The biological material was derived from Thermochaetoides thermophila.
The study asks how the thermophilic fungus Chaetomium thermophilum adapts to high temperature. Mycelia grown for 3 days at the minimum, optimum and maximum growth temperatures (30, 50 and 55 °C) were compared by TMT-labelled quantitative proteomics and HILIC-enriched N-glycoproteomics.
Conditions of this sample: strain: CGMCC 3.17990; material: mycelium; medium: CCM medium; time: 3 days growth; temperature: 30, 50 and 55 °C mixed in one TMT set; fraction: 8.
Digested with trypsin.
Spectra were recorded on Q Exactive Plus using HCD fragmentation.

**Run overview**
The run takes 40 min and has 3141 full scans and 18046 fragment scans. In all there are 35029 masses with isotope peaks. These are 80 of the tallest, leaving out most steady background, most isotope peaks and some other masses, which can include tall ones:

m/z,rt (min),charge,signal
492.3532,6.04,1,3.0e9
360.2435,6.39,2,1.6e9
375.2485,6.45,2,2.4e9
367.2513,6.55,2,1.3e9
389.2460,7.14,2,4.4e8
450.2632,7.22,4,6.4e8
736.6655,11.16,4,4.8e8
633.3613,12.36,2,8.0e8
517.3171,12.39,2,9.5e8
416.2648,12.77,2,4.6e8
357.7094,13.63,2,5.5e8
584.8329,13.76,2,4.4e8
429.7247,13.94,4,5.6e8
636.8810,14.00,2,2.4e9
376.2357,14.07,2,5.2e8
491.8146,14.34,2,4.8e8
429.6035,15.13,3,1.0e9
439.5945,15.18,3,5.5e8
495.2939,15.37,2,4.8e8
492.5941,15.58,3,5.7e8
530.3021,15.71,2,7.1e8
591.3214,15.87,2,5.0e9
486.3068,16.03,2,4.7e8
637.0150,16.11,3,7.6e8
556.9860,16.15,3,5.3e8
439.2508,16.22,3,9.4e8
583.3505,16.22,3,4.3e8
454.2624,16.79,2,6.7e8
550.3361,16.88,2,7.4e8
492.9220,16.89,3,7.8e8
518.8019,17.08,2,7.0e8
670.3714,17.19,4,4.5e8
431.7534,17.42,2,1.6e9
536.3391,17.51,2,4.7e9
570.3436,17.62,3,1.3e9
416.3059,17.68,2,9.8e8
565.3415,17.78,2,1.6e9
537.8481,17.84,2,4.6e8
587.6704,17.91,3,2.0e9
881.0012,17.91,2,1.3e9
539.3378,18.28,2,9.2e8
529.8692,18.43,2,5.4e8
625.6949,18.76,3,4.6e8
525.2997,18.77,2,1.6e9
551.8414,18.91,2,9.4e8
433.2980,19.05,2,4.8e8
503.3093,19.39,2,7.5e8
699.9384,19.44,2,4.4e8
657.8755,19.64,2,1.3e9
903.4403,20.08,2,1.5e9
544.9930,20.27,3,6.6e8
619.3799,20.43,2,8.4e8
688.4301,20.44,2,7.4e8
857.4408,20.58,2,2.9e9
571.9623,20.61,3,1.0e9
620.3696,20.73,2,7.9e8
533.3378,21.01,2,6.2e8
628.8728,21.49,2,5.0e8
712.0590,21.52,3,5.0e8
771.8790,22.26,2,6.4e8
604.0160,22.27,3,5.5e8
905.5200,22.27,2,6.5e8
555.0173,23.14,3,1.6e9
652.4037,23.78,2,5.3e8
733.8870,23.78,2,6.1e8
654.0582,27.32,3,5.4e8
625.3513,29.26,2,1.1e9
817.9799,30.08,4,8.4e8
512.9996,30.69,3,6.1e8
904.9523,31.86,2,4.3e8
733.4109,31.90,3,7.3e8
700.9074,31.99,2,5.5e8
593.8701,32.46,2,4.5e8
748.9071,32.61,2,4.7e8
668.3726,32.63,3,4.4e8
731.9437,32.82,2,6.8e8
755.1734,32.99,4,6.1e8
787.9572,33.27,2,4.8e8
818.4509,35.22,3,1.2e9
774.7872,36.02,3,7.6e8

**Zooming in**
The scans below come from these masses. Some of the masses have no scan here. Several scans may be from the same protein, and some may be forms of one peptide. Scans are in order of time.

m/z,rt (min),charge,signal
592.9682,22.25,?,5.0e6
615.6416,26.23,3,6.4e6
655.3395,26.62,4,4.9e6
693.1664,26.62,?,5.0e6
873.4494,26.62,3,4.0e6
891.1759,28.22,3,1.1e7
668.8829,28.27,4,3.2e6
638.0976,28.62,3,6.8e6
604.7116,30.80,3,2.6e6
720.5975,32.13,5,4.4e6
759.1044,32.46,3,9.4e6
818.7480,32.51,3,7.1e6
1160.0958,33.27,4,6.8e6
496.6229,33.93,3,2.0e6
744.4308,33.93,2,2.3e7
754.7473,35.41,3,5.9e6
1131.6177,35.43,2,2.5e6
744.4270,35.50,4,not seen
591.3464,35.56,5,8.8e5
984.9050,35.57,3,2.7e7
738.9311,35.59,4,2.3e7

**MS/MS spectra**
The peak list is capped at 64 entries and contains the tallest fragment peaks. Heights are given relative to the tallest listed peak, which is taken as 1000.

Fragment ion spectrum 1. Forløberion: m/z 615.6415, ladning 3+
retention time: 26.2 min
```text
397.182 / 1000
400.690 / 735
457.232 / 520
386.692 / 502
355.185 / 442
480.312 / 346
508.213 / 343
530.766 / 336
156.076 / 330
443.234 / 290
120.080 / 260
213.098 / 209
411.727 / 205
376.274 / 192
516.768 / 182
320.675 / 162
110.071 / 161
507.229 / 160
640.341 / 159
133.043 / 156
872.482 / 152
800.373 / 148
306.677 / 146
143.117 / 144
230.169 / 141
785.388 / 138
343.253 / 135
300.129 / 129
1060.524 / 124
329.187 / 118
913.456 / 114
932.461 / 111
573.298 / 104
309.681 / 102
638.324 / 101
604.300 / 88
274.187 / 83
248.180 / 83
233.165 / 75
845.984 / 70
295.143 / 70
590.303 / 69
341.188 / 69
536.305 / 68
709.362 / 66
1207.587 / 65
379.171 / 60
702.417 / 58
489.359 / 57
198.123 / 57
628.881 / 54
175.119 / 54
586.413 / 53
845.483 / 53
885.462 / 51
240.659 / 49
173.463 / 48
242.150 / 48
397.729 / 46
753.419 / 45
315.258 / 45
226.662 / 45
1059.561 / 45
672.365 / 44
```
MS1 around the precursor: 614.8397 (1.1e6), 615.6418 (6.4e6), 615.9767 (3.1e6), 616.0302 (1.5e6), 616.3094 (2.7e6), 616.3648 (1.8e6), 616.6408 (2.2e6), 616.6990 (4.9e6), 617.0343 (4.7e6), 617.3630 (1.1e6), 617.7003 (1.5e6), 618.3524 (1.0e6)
ID: (tmt)-IHC(cam)C(cam)LFFIQPSGH, 0.99
Source protein: Putative GTP binding protein (CTHT_0001700, G0RZ49, Chaetomium thermophilum)
Identified fragments:
- 397.182: y4
- 400.690: b4^2
- 457.232: b5^2
- 480.312: b2
- 508.213: y5-NH3
- 530.766: b6^2
- 156.076: y1
- 120.080: imm F
- 213.098: y2
- 320.675: b3^2
- 110.071: imm H
- 507.229: y5-H2O
- 640.341: b3
- 133.043: imm C(cam)
- 800.373: b4
- 230.169: tag ion
- 785.388: y7
- 343.253: b1
- 300.129: y3
- 1060.524: b6
- 913.456: b5
- 932.461: y8
- 638.324: y6
- 604.300: b7^2
- 295.143: internal FF
- 1207.587: b7
- 379.171: y4-H2O
- 885.462: a5
- 240.659: b2^2
- 242.150: internal IQ
- 315.258: a1

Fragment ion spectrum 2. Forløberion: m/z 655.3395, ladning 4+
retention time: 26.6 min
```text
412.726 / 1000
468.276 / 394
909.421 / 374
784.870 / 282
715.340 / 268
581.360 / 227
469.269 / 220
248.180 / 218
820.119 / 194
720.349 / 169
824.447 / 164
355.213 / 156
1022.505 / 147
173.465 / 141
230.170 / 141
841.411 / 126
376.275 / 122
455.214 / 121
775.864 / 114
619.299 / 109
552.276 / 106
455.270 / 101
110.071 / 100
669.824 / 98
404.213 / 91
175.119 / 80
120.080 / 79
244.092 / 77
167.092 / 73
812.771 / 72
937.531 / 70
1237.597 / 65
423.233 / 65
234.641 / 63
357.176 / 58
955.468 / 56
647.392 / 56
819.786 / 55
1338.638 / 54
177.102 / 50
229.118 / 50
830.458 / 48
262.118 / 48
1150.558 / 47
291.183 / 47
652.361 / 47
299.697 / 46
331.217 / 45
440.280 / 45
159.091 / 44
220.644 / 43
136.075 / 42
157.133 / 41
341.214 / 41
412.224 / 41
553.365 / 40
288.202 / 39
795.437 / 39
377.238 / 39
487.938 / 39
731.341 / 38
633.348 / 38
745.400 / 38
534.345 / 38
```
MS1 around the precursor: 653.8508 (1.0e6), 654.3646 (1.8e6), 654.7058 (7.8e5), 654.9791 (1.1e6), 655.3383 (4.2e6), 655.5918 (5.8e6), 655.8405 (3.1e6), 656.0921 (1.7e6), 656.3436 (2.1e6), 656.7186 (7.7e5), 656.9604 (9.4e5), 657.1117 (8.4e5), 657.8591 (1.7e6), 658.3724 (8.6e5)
ID: (tmt)-THLQDLIETTSQIH(cam)YETFR, 0.90
Source protein: Putative GTP binding protein (CTHT_0001700, G0RZ49, Chaetomium thermophilum)
Identified fragments:
- 412.726: b5^2
- 468.276: b2
- 909.421: y6
- 784.870: y12^2
- 715.340: y5
- 581.360: b3
- 469.269: b6^2
- 720.349: y11^2
- 824.447: b5
- 355.213: b4^2
- 1022.505: y7
- 230.170: tag ion
- 841.411: y13^2
- 455.214: y6^2
- 775.864: y12-H2O^2
- 619.299: y9^2
- 552.276: y4
- 110.071: imm H
- 669.824: y10^2
- 404.213: b5-NH3^2
- 175.119: y1
- 120.080: imm F
- 244.092: internal QD
- 937.531: b6
- 1237.597: y9
- 423.233: y3
- 234.641: b2^2
- 357.176: internal LQD
- 955.468: y15^2
- 1338.638: y10
- 229.118: internal DL
- 1150.558: y8
- 291.183: b3^2
- 331.217: b1
- 440.280: a2
- 136.075: imm Y
- 553.365: a3

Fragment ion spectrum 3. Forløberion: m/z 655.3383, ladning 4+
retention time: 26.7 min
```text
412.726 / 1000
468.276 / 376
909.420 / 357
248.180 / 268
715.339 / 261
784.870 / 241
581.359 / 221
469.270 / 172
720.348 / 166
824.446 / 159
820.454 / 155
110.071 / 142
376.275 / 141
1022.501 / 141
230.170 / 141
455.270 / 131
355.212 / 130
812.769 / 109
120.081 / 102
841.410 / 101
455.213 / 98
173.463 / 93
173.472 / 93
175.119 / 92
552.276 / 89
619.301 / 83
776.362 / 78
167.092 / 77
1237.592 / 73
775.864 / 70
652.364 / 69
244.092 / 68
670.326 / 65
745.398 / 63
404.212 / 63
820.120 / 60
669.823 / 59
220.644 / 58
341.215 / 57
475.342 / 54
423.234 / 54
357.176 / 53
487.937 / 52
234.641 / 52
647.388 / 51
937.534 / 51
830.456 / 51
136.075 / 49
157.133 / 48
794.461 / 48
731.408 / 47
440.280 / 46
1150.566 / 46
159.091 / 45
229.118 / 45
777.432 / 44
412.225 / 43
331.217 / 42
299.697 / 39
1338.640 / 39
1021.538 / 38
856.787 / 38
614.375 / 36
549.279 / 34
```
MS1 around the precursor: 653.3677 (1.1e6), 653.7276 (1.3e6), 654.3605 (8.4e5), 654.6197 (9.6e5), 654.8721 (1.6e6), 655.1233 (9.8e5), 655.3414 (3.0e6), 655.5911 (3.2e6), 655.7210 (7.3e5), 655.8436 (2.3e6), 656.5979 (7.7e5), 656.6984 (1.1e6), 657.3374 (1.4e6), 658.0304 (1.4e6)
The same precursor as scan 2 and at about the same time. The peaks in common include scan 2's y8, y9, y9^2, y10, y10^2, y11^2, y12^2 and y13^2.
ID: (tmt)-THLQDLIETTSQIH(cam)YETFR, 0.90
Source protein: Putative GTP binding protein (CTHT_0001700, G0RZ49, Chaetomium thermophilum)
Identified fragments:
- 412.726: b5^2
- 468.276: b2
- 909.420: y6
- 715.339: y5
- 784.870: y12^2
- 581.359: b3
- 469.270: b6^2
- 720.348: y11^2
- 824.446: b5
- 110.071: imm H
- 1022.501: y7
- 230.170: tag ion
- 355.212: b4^2
- 120.081: imm F
- 841.410: y13^2
- 455.213: y6^2
- 175.119: y1
- 552.276: y4
- 619.301: y9^2
- 776.362: y12-NH3^2
- 1237.592: y9
- 775.864: y12-H2O^2
- 244.092: internal QD
- 670.326: y10^2 M+1
- 404.212: b5-NH3^2
- 669.823: y10^2
- 423.234: y3
- 357.176: internal LQD
- 234.641: b2^2
- 937.534: b6
- 136.075: imm Y
- 440.280: a2
- 1150.566: y8
- 229.118: internal DL
- 331.217: b1
- 1338.640: y10

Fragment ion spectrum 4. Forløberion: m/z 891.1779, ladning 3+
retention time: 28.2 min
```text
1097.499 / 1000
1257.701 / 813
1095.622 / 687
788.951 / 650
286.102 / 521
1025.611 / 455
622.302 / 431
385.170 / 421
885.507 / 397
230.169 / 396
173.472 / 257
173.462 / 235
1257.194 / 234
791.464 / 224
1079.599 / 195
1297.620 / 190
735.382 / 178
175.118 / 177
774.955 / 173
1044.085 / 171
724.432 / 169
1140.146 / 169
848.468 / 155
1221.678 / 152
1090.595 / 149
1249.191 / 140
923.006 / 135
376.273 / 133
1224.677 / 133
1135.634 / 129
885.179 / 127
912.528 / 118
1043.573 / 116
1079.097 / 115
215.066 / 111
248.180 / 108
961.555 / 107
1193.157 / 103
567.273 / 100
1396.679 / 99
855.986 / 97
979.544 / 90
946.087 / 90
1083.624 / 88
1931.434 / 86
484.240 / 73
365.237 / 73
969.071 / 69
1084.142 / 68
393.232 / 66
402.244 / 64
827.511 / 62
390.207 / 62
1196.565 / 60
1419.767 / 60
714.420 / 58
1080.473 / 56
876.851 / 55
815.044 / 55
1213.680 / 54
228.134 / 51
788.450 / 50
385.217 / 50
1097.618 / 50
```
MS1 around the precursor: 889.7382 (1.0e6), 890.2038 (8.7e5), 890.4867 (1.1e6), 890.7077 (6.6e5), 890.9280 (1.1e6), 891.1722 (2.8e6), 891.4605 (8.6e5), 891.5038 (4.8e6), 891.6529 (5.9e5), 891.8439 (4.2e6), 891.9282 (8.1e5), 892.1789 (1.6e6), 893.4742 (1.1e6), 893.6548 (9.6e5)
ID: (tmt)-YNDLLLEK(tmt)EPGNLQAINLR, 0.99
Source protein: Mitochondrial fission 1 protein (CTHT_0030000, G0S8I4, Chaetomium thermophilum)
Identified fragments:
- 1095.622: y10
- 788.951: b9^2
- 1025.611: y16^2
- 622.302: b3
- 885.507: parent-NH3^3
- 230.169: tag ion
- 791.464: y12^2
- 1079.599: b15^2 M+1
- 735.382: b4
- 175.118: y1
- 724.432: b8^2
- 1140.146: y18^2
- 848.468: b5
- 1090.595: b7
- 1249.191: b18^2
- 923.006: b12^2
- 1224.677: y11
- 1135.634: b16^2
- 885.179: parent-H2O^3
- 912.528: y14^2
- 1043.573: b14^2
- 1079.097: b15^2
- 961.555: b6
- 855.986: y13^2
- 979.544: b13^2
- 365.237: a1
- 969.071: y15^2
- 393.232: b1
- 402.244: y3
- 827.511: y7
- 714.420: y6
- 228.134: internal NL
- 385.217: y3-NH3

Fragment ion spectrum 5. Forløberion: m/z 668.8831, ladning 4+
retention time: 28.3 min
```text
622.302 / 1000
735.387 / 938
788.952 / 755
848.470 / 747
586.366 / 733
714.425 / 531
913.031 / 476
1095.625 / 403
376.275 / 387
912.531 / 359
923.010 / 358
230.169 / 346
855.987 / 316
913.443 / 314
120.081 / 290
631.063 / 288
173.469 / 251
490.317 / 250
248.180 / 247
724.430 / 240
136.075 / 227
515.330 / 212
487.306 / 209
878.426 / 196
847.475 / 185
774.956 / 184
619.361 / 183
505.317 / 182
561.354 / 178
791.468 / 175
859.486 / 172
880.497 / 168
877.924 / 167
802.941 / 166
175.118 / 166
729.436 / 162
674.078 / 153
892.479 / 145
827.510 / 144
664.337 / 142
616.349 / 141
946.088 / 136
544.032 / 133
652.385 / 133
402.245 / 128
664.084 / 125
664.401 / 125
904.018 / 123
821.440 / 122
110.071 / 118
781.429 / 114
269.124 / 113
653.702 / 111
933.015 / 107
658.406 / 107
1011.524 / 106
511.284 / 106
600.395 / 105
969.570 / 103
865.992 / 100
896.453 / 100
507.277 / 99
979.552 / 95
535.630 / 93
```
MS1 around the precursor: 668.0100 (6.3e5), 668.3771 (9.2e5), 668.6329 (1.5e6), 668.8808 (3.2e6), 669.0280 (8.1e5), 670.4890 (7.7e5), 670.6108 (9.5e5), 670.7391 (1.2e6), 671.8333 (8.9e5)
ID: (tmt)-YNDLLLEK(tmt)EPGNLQAINLR via the M+1 peak, 0.99
Source protein: Mitochondrial fission 1 protein (CTHT_0030000, G0S8I4, Chaetomium thermophilum)
Identified fragments:
- 622.302: b3
- 735.387: b4
- 788.952: b9^2
- 848.470: b5
- 586.366: y5
- 714.425: y6
- 913.031: y14^2 M+1
- 1095.625: y10
- 912.531: y14^2
- 923.010: b12^2
- 230.169: tag ion
- 855.987: y13^2
- 724.430: b8^2
- 136.075: imm Y
- 515.330: y4
- 487.306: internal EK(tmt)
- 847.475: y13-NH3^2
- 791.468: y12^2
- 175.118: y1
- 729.436: internal LEK(tmt)E
- 827.510: y7
- 616.349: internal EK(tmt)E
- 402.245: y3
- 904.018: y14-NH3^2
- 269.124: internal PGN
- 600.395: internal LEK(tmt)
- 865.992: b11^2
- 507.277: b2
- 979.552: b13^2

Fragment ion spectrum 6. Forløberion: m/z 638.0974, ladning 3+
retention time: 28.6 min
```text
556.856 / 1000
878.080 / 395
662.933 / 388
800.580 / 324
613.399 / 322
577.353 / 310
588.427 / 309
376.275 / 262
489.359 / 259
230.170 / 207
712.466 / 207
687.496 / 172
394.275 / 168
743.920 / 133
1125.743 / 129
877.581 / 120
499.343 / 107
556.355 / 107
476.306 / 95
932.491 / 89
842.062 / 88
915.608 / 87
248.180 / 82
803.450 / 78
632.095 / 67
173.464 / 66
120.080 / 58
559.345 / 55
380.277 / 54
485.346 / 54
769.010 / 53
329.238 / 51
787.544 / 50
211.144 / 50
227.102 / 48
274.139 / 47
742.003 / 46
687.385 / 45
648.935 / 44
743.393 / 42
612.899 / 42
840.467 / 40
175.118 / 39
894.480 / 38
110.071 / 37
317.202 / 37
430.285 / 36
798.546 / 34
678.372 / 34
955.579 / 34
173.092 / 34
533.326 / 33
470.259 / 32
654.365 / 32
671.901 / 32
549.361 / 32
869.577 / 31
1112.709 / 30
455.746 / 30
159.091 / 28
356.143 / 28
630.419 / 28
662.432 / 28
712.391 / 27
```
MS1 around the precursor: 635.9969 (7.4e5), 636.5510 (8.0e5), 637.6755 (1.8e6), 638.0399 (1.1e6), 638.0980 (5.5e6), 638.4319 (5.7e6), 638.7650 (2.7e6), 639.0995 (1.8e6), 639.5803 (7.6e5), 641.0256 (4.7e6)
ID: (tmt)-SLK(tmt)PIDIVVLK(tmt), 0.99
Source protein: Putative GTP binding protein (CTHT_0001700, G0RZ49, Chaetomium thermophilum)
Identified fragments:
- 556.856: b6^2
- 662.933: b8^2
- 800.580: y5
- 613.399: b7^2
- 588.427: y3
- 376.275: y1
- 489.359: y2
- 230.170: tag ion
- 712.466: b9^2
- 687.496: y4
- 394.275: b3^2
- 1125.743: y8
- 499.343: b5^2
- 915.608: y6
- 632.095: parent-H2O^3
- 769.010: b10^2
- 787.544: b3
- 211.144: internal PI
- 742.003: y9^2
- 317.202: b1
- 430.285: b2
- 798.546: y10^2
- 1112.709: b6

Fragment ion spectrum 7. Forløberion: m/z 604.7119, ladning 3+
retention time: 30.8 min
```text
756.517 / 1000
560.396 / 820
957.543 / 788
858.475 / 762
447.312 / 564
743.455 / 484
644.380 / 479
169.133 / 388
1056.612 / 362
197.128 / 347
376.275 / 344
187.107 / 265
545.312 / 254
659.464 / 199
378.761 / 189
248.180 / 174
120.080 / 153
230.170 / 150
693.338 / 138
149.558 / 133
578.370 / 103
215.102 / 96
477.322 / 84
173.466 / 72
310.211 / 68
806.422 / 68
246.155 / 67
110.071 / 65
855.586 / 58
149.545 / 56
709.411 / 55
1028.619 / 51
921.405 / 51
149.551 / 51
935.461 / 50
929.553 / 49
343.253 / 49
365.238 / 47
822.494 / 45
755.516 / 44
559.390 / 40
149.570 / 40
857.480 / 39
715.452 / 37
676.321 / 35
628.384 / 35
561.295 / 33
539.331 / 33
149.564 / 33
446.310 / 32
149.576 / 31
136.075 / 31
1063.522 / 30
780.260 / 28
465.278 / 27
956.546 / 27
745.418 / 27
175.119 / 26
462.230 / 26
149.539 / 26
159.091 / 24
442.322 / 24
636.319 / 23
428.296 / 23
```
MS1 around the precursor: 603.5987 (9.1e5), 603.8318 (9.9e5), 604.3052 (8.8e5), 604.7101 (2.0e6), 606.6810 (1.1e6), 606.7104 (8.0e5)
ID: (tmt)-LSDVVN(deam)VVPVIAK(tmt), 0.99
Source protein: Putative GTP binding protein (CTHT_0001700, G0RZ49, Chaetomium thermophilum)
Identified fragments:
- 756.517: y5
- 560.396: y3
- 957.543: b7
- 858.475: b6
- 447.312: y2
- 743.455: b5
- 644.380: b4
- 169.133: internal VP-CO
- 1056.612: b8
- 197.128: internal VP
- 376.275: y1
- 187.107: internal DV-CO
- 545.312: b3
- 659.464: y4
- 378.761: y5^2
- 230.170: tag ion
- 215.102: internal DV
- 310.211: internal PVI
- 855.586: y6
- 1028.619: a8
- 929.553: a7
- 343.253: b1
- 715.452: a5
- 428.296: y6^2

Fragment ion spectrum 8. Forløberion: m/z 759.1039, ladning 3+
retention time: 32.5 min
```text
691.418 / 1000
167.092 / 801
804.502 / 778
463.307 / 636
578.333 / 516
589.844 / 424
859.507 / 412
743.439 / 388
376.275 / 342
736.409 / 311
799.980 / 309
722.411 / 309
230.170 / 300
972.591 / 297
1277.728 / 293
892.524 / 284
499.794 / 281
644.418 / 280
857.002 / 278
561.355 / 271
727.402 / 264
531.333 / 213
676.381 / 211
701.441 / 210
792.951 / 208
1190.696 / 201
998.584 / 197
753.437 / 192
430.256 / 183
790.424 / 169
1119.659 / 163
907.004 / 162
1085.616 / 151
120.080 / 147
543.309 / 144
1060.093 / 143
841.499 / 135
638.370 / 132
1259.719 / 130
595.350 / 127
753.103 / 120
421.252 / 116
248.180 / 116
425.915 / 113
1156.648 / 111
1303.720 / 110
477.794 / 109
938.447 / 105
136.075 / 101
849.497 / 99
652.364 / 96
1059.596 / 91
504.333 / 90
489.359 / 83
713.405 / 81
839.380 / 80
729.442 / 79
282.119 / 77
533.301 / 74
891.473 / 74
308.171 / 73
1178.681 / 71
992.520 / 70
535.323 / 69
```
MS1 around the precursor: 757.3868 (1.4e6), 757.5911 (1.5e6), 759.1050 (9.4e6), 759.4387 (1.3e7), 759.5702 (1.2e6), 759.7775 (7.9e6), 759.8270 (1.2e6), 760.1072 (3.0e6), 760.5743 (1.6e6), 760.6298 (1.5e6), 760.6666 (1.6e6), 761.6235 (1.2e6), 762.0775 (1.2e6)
ID: (tmt)-STLINTIFASH(cam)LIDSK(tmt), 0.90
Source protein: Putative GTP binding protein (CTHT_0001700, G0RZ49, Chaetomium thermophilum)
Identified fragments:
- 691.418: y4
- 804.502: y5
- 463.307: y2
- 578.333: y3
- 859.507: b6
- 376.275: y1
- 736.409: b11^2
- 230.170: tag ion
- 972.591: b7
- 1277.728: b10
- 499.794: y6^2
- 644.418: b4
- 727.402: b11-H2O^2
- 531.333: b3
- 792.951: b12^2
- 1190.696: b9
- 998.584: y6
- 753.437: parent-NH3^3
- 1119.659: b8
- 907.004: b14^2
- 1085.616: y7
- 120.080: imm F
- 543.309: y7^2
- 841.499: b6-H2O
- 1259.719: b10-H2O
- 753.103: parent-H2O^3
- 421.252: internal H(cam)LI
- 1156.648: y8
- 1303.720: y9
- 849.497: b13^2
- 652.364: y9^2
- 282.119: internal SH(cam)
- 308.171: internal H(cam)L

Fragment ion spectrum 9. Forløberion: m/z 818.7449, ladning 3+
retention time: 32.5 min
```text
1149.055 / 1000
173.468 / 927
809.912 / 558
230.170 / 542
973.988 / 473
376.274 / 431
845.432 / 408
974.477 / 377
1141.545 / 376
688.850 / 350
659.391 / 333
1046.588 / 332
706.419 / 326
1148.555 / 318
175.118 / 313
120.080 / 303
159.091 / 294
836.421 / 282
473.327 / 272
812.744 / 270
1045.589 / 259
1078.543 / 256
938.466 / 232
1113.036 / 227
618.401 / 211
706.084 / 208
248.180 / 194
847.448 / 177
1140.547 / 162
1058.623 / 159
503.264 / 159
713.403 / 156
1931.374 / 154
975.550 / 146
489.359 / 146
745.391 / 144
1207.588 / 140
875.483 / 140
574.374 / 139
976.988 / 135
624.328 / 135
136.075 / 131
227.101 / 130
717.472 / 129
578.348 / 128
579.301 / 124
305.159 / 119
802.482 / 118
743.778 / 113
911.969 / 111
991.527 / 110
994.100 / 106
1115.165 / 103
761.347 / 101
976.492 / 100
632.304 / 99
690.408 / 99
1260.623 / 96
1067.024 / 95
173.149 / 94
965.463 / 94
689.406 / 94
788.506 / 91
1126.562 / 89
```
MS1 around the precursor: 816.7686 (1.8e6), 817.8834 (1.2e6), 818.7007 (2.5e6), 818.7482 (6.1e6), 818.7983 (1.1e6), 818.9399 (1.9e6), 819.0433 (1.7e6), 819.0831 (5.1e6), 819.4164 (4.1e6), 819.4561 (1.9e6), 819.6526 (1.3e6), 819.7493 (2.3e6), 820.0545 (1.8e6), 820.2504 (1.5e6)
ID: (tmt)-SGEEEK(tmt)EELEAWAWFR, 0.99
Source protein: Serine hydrolase domain-containing protein (CTHT_0010690, G0S0N8, Chaetomium thermophilum)
Identified fragments:
- 809.912: b10^2
- 230.170: tag ion
- 973.988: b13^2
- 845.432: b11^2
- 688.850: b8^2
- 175.118: y1
- 120.080: imm F
- 159.091: imm W
- 836.421: y6
- 812.744: parent-H2O^3
- 1078.543: y8
- 938.466: b12^2
- 847.448: y11^2
- 1140.547: b15^2
- 503.264: b3
- 745.391: b9^2
- 1207.588: y9
- 976.988: y13^2 M+1
- 624.328: b7^2
- 579.301: y4
- 305.159: y2-NH3
- 911.969: y12^2
- 761.347: b5
- 976.492: y13^2
- 632.304: b4
- 1067.024: b14^2
- 965.463: y7

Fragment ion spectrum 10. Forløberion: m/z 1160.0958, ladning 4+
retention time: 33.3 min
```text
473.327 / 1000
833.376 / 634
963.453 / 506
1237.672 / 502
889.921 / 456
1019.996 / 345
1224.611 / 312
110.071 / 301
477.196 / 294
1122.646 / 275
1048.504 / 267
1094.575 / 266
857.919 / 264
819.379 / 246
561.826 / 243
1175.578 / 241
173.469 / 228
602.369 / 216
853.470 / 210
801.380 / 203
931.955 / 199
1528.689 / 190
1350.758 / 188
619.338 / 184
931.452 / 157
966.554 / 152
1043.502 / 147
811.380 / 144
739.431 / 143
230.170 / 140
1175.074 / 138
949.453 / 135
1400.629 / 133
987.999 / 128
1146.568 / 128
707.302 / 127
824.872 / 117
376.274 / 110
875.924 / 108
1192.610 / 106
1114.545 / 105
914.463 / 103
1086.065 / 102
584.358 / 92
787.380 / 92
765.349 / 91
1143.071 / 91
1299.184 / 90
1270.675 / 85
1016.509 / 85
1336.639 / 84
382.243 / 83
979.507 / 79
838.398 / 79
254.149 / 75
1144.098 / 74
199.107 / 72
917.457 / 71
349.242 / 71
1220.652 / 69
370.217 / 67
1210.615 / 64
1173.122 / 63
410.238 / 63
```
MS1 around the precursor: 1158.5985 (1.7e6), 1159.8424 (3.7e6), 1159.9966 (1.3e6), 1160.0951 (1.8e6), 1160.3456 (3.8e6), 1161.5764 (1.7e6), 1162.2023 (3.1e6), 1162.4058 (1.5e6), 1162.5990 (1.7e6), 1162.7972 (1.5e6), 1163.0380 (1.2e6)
ID: no confident match

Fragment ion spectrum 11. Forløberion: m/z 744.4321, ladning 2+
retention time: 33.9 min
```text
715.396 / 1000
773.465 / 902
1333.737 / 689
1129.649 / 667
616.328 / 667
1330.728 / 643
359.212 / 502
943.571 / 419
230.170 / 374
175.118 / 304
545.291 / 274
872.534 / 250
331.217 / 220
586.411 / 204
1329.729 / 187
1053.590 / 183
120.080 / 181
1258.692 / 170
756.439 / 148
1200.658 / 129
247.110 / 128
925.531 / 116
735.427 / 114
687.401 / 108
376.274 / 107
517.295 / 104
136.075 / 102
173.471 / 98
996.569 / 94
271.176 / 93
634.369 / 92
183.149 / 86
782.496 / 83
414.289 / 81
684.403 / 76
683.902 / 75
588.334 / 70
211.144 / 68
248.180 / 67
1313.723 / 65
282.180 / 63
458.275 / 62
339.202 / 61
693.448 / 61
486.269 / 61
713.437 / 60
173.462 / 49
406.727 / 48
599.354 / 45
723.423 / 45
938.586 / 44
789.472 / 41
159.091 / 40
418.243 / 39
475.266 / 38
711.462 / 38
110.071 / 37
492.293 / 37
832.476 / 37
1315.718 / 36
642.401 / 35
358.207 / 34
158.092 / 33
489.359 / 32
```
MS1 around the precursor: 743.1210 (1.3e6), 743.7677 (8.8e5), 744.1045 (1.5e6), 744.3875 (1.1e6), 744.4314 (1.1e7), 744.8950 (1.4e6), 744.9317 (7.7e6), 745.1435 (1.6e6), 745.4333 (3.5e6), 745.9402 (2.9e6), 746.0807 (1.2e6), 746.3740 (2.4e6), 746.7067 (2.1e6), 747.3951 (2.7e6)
ID: (tmt)-EWAVPLAGFIR, 0.99
Source protein: Serine hydrolase domain-containing protein (CTHT_0010690, G0S0N8, Chaetomium thermophilum)
Identified fragments:
- 715.396: b4
- 773.465: y7
- 1129.649: y10
- 616.328: b3
- 359.212: b1
- 943.571: y9
- 230.170: tag ion
- 175.118: y1
- 545.291: b2
- 872.534: y8
- 331.217: a1
- 1053.590: b8
- 120.080: imm F
- 756.439: y7-NH3
- 1200.658: b9
- 925.531: b6
- 735.427: parent-H2O^2
- 687.401: a4
- 517.295: a2
- 996.569: b7
- 271.176: y2-NH3
- 183.149: internal PL-CO
- 588.334: a3
- 211.144: internal PL
- 282.180: internal PLA
- 339.202: internal PLAG
- 486.269: internal PLAGF
- 599.354: internal PLAGFI
- 159.091: imm W
- 418.243: y3-NH3
- 475.266: y4-NH3
- 492.293: y4
- 158.092: y1-NH3

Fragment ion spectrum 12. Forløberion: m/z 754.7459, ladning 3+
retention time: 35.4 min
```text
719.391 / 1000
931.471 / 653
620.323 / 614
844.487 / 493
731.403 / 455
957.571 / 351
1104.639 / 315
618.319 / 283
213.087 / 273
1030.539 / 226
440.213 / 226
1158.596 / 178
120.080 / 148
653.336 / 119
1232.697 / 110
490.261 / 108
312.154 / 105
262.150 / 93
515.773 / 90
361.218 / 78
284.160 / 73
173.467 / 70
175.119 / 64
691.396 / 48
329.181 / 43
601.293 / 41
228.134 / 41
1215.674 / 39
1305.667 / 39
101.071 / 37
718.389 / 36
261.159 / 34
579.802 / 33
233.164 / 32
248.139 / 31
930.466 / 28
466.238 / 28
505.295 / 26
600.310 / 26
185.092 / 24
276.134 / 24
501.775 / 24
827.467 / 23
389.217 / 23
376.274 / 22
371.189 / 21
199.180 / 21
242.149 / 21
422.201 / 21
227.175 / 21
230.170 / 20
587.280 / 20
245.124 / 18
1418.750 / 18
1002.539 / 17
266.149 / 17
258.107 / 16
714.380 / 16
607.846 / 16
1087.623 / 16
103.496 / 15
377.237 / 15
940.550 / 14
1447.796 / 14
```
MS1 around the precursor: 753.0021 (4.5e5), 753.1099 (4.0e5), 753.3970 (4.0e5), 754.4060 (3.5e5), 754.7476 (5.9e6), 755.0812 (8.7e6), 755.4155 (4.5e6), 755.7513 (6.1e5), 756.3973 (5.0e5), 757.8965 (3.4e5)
ID: (tmt)-FGADVPDVQFLLLQEVSR, 0.99
Source protein: Putative RNA-binding protein (CTHT_0016200, G0S271, Chaetomium thermophilum)
Identified fragments:
- 719.391: b5
- 931.471: b7
- 620.323: b4
- 844.487: y7
- 731.403: y6
- 957.571: y8
- 1104.639: y9
- 618.319: y5
- 213.087: internal PD
- 1030.539: b8
- 440.213: internal PDVQ
- 1158.596: b9
- 120.080: imm F
- 1232.697: y10
- 490.261: y4
- 312.154: internal DVP
- 262.150: y2
- 361.218: y3
- 175.119: y1
- 691.396: a5
- 601.293: y5-NH3
- 228.134: internal VQ
- 1215.674: y10-NH3
- 1305.667: b10
- 101.071: imm Q
- 261.159: internal FL
- 233.164: internal FL-CO
- 248.139: internal QF-CO
- 505.295: b3
- 600.310: y5-H2O
- 185.092: internal PD-CO
- 276.134: internal QF
- 827.467: y7-NH3
- 389.217: internal QFL
- 371.189: internal LQE
- 199.180: internal LL-CO
- 242.149: internal LQ
- 227.175: internal LL
- 230.170: tag ion
- 587.280: internal PDVQF
- 245.124: y2-NH3
- 1418.750: b11
- 1002.539: a8
- 258.107: internal QE
- 714.380: y6-NH3
- 607.846: y10-H2O^2
- 377.237: b1
- 940.550: y8-NH3

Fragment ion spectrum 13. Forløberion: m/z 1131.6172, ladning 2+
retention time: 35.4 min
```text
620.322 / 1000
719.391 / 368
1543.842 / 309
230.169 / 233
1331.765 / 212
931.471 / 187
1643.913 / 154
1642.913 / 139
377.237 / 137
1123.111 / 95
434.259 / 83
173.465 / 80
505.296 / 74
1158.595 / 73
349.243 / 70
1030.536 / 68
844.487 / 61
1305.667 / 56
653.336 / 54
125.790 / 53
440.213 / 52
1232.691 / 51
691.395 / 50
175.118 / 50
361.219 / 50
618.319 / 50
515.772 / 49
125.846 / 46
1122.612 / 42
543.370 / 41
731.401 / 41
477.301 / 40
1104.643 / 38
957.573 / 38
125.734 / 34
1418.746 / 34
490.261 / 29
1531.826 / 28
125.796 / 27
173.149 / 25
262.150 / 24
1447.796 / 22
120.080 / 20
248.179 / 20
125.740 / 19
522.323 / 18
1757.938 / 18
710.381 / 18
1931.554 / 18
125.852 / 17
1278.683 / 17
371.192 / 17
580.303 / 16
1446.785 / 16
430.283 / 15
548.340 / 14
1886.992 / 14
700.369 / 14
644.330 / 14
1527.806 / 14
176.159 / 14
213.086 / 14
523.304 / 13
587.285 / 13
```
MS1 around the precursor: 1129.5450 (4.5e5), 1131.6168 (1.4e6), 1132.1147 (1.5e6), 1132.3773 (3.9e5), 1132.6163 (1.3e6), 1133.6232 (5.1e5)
The same neutral mass as scan 12, at another charge and at about the same time. Shared peaks include that scan's y3, y4, y5, y6, y7, y8, y9 and y10.
ID: (tmt)-FGADVPDVQFLLLQEVSR, 0.99
Source protein: Putative RNA-binding protein (CTHT_0016200, G0S271, Chaetomium thermophilum)
Identified fragments:
- 620.322: b4
- 719.391: b5
- 1543.842: y13
- 230.169: tag ion
- 1331.765: y11
- 931.471: b7
- 1643.913: y14 M+1
- 1642.913: y14
- 377.237: b1
- 1123.111: parent-NH3^2
- 434.259: b2
- 505.296: b3
- 1158.595: b9
- 349.243: a1
- 1030.536: b8
- 844.487: y7
- 1305.667: b10
- 440.213: internal PDVQ
- 1232.691: y10
- 691.395: a5
- 175.118: y1
- 361.219: y3
- 618.319: y5
- 1122.612: parent-H2O^2
- 731.401: y6
- 477.301: a3
- 1104.643: y9
- 957.573: y8
- 1418.746: b11
- 490.261: y4
- 1531.826: b12
- 262.150: y2
- 1447.796: y12 M+1
- 120.080: imm F
- 1757.938: y15
- 371.192: internal LQE
- 1446.785: y12
- 700.369: internal PDVQFL
- 213.086: internal PD
- 587.285: internal PDVQF

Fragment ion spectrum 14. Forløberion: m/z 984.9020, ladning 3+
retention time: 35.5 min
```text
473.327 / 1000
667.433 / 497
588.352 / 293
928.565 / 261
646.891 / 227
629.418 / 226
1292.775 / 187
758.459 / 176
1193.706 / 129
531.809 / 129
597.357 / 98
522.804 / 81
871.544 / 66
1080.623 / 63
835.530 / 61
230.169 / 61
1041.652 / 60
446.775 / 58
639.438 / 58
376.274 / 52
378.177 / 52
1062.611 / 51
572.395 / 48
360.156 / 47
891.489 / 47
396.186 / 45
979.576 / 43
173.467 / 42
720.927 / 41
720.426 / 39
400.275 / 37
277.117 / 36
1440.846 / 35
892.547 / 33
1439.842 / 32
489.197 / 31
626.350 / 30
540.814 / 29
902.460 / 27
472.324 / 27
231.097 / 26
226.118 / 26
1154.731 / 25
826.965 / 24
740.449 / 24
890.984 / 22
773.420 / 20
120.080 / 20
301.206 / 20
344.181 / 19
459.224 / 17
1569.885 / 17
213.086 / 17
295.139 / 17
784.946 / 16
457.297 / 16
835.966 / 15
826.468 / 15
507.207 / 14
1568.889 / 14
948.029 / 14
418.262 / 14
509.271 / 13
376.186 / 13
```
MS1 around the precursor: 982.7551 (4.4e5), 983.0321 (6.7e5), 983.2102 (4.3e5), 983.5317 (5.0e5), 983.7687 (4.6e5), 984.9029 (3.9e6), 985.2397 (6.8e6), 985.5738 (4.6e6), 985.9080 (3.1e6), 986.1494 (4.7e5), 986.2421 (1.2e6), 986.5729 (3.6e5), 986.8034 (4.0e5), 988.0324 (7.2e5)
ID: (tmt)-AVGPIPAGSTLVFETELIGIEGVPK(tmt), 0.99
Source protein: peptidylprolyl isomerase (CTHT_0048110, G0SAX2, Chaetomium thermophilum)
Identified fragments:
- 473.327: y2
- 667.433: b5
- 928.565: y7
- 629.418: y4
- 1292.775: b12
- 758.459: y5
- 1193.706: b11
- 871.544: y6
- 1080.623: b10
- 835.530: b7
- 230.169: tag ion
- 1041.652: y8
- 639.438: a5
- 376.274: y1
- 1062.611: b10-H2O
- 572.395: y3
- 979.576: b9
- 400.275: b2
- 277.117: internal FE
- 1440.846: b13 M+1
- 892.547: b8
- 1439.842: b13
- 231.097: internal ET
- 226.118: internal PAG
- 1154.731: y9
- 740.449: y5-H2O
- 120.080: imm F
- 301.206: b1
- 344.181: internal TEL
- 1569.885: b14 M+1
- 213.086: internal ET-H2O
- 457.297: b3
- 507.207: internal FETE
- 1568.889: b14
- 376.186: internal VFE

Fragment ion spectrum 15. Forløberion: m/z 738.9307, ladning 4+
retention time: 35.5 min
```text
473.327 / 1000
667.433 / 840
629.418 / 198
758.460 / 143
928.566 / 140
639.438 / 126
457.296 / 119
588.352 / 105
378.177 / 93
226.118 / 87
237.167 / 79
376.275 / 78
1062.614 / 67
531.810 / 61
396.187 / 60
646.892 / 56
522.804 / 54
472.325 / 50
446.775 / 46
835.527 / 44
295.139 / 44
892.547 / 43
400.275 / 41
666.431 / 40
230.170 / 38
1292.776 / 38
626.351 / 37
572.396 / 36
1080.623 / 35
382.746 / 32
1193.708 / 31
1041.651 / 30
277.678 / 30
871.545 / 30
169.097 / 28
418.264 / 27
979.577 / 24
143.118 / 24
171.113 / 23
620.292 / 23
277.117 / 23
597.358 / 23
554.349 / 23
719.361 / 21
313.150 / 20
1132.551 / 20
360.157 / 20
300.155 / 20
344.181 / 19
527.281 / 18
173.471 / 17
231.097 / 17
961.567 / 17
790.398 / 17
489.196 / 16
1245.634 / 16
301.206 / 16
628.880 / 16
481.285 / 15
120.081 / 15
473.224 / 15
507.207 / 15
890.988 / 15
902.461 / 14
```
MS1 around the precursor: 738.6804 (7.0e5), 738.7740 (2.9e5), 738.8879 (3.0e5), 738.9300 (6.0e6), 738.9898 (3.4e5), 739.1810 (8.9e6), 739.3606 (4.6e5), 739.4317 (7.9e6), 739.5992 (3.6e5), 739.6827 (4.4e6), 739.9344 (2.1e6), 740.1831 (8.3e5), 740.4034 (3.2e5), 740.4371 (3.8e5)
The same neutral mass as scan 14, in a different charge state and at about the same time. Recurring here: that scan's y1, y2, y3, y4, y5, y6, y7 and y8.
ID: (tmt)-AVGPIPAGSTLVFETELIGIEGVPK(tmt), 0.99
Source protein: peptidylprolyl isomerase (CTHT_0048110, G0SAX2, Chaetomium thermophilum)
Identified fragments:
- 473.327: y2
- 667.433: b5
- 629.418: y4
- 758.460: y5
- 928.566: y7
- 639.438: a5
- 457.296: b3
- 226.118: internal PAG
- 237.167: y2^2
- 376.275: y1
- 1062.614: b10-H2O
- 835.527: b7
- 892.547: b8
- 400.275: b2
- 230.170: tag ion
- 1292.776: b12
- 572.396: y3
- 1080.623: b10
- 1193.708: b11
- 1041.651: y8
- 871.545: y6
- 169.097: internal PA
- 979.577: b9
- 143.118: internal IG-CO
- 171.113: internal IG
- 277.117: internal FE
- 554.349: b4
- 313.150: internal PAGS
- 300.155: internal GIE
- 344.181: internal TEL
- 527.281: internal PAGSTL
- 231.097: internal ET
- 961.567: b9-H2O
- 301.206: b1
- 120.081: imm F
- 473.224: internal ETEL
- 507.207: internal FETE

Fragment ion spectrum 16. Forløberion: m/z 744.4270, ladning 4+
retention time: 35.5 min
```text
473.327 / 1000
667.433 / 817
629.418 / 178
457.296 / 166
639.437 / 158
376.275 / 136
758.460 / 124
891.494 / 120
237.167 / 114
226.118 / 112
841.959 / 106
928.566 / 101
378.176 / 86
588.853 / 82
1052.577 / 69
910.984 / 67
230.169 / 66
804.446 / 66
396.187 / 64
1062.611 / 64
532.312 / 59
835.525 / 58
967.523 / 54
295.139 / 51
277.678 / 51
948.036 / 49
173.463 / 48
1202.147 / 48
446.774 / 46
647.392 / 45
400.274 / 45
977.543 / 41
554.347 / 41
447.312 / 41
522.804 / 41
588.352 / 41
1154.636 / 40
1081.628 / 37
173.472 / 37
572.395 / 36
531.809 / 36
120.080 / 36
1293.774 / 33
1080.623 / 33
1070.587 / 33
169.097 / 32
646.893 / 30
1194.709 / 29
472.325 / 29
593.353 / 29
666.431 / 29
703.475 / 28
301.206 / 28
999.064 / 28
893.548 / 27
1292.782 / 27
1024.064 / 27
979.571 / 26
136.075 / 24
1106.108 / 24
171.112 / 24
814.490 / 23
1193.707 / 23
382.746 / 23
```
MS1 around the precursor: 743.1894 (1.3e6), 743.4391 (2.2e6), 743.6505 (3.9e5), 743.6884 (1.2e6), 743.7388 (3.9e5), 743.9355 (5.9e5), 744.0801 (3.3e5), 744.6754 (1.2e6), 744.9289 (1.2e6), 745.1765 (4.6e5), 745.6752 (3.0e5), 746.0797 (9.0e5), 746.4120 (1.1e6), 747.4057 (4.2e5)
ID: unidentified

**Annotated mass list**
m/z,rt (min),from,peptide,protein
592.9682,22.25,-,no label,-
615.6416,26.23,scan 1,(tmt)-IHC(cam)C(cam)LFFIQPSGH,Putative GTP binding protein (G0RZ49)
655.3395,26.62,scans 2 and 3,(tmt)-THLQDLIETTSQIH(cam)YETFR,Putative GTP binding protein (G0RZ49)
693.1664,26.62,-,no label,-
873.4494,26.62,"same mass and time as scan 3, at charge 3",(tmt)-THLQDLIETTSQIH(cam)YETFR,Putative GTP binding protein (G0RZ49)
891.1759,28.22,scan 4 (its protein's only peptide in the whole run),(tmt)-YNDLLLEK(tmt)EPGNLQAINLR,Mitochondrial fission 1 protein (G0S8I4) (rests on one peptide)
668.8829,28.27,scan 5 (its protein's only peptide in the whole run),(tmt)-YNDLLLEK(tmt)EPGNLQAINLR via the M+1 peak,Mitochondrial fission 1 protein (G0S8I4) (rests on one peptide)
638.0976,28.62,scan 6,(tmt)-SLK(tmt)PIDIVVLK(tmt),Putative GTP binding protein (G0RZ49)
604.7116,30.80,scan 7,(tmt)-LSDVVN(deam)VVPVIAK(tmt),Putative GTP binding protein (G0RZ49)
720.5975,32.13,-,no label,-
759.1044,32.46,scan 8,(tmt)-STLINTIFASH(cam)LIDSK(tmt),Putative GTP binding protein (G0RZ49)
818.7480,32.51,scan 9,(tmt)-SGEEEK(tmt)EELEAWAWFR,Serine hydrolase domain-containing protein (G0S0N8)
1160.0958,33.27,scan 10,no label,-
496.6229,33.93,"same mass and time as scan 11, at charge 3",(tmt)-EWAVPLAGFIR,Serine hydrolase domain-containing protein (G0S0N8)
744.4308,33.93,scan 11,(tmt)-EWAVPLAGFIR,Serine hydrolase domain-containing protein (G0S0N8)
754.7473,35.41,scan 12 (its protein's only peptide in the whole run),(tmt)-FGADVPDVQFLLLQEVSR,Putative RNA-binding protein (G0S271) (rests on one peptide)
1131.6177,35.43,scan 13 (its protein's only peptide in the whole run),(tmt)-FGADVPDVQFLLLQEVSR,Putative RNA-binding protein (G0S271) (rests on one peptide)
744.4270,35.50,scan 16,no label,-
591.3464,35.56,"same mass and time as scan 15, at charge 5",(tmt)-AVGPIPAGSTLVFETELIGIEGVPK(tmt),peptidylprolyl isomerase (G0SAX2)
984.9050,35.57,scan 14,(tmt)-AVGPIPAGSTLVFETELIGIEGVPK(tmt),peptidylprolyl isomerase (G0SAX2)
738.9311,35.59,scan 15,(tmt)-AVGPIPAGSTLVFETELIGIEGVPK(tmt),peptidylprolyl isomerase (G0SAX2)

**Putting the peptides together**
- Scans 1, 2, 3, 6, 7 and 8: 5 peptides of Putative GTP binding protein (CTHT_0001700, G0RZ49, Chaetomium thermophilum). These scans cover residues 48-63, 144-167, 169-181 and 279-297 of its 343 residues.
- Scans 9 and 11: 2 peptides of Serine hydrolase domain-containing protein (CTHT_0010690, G0S0N8, Chaetomium thermophilum). These scans cover residues 97-112 and 277-287 of its 300 residues.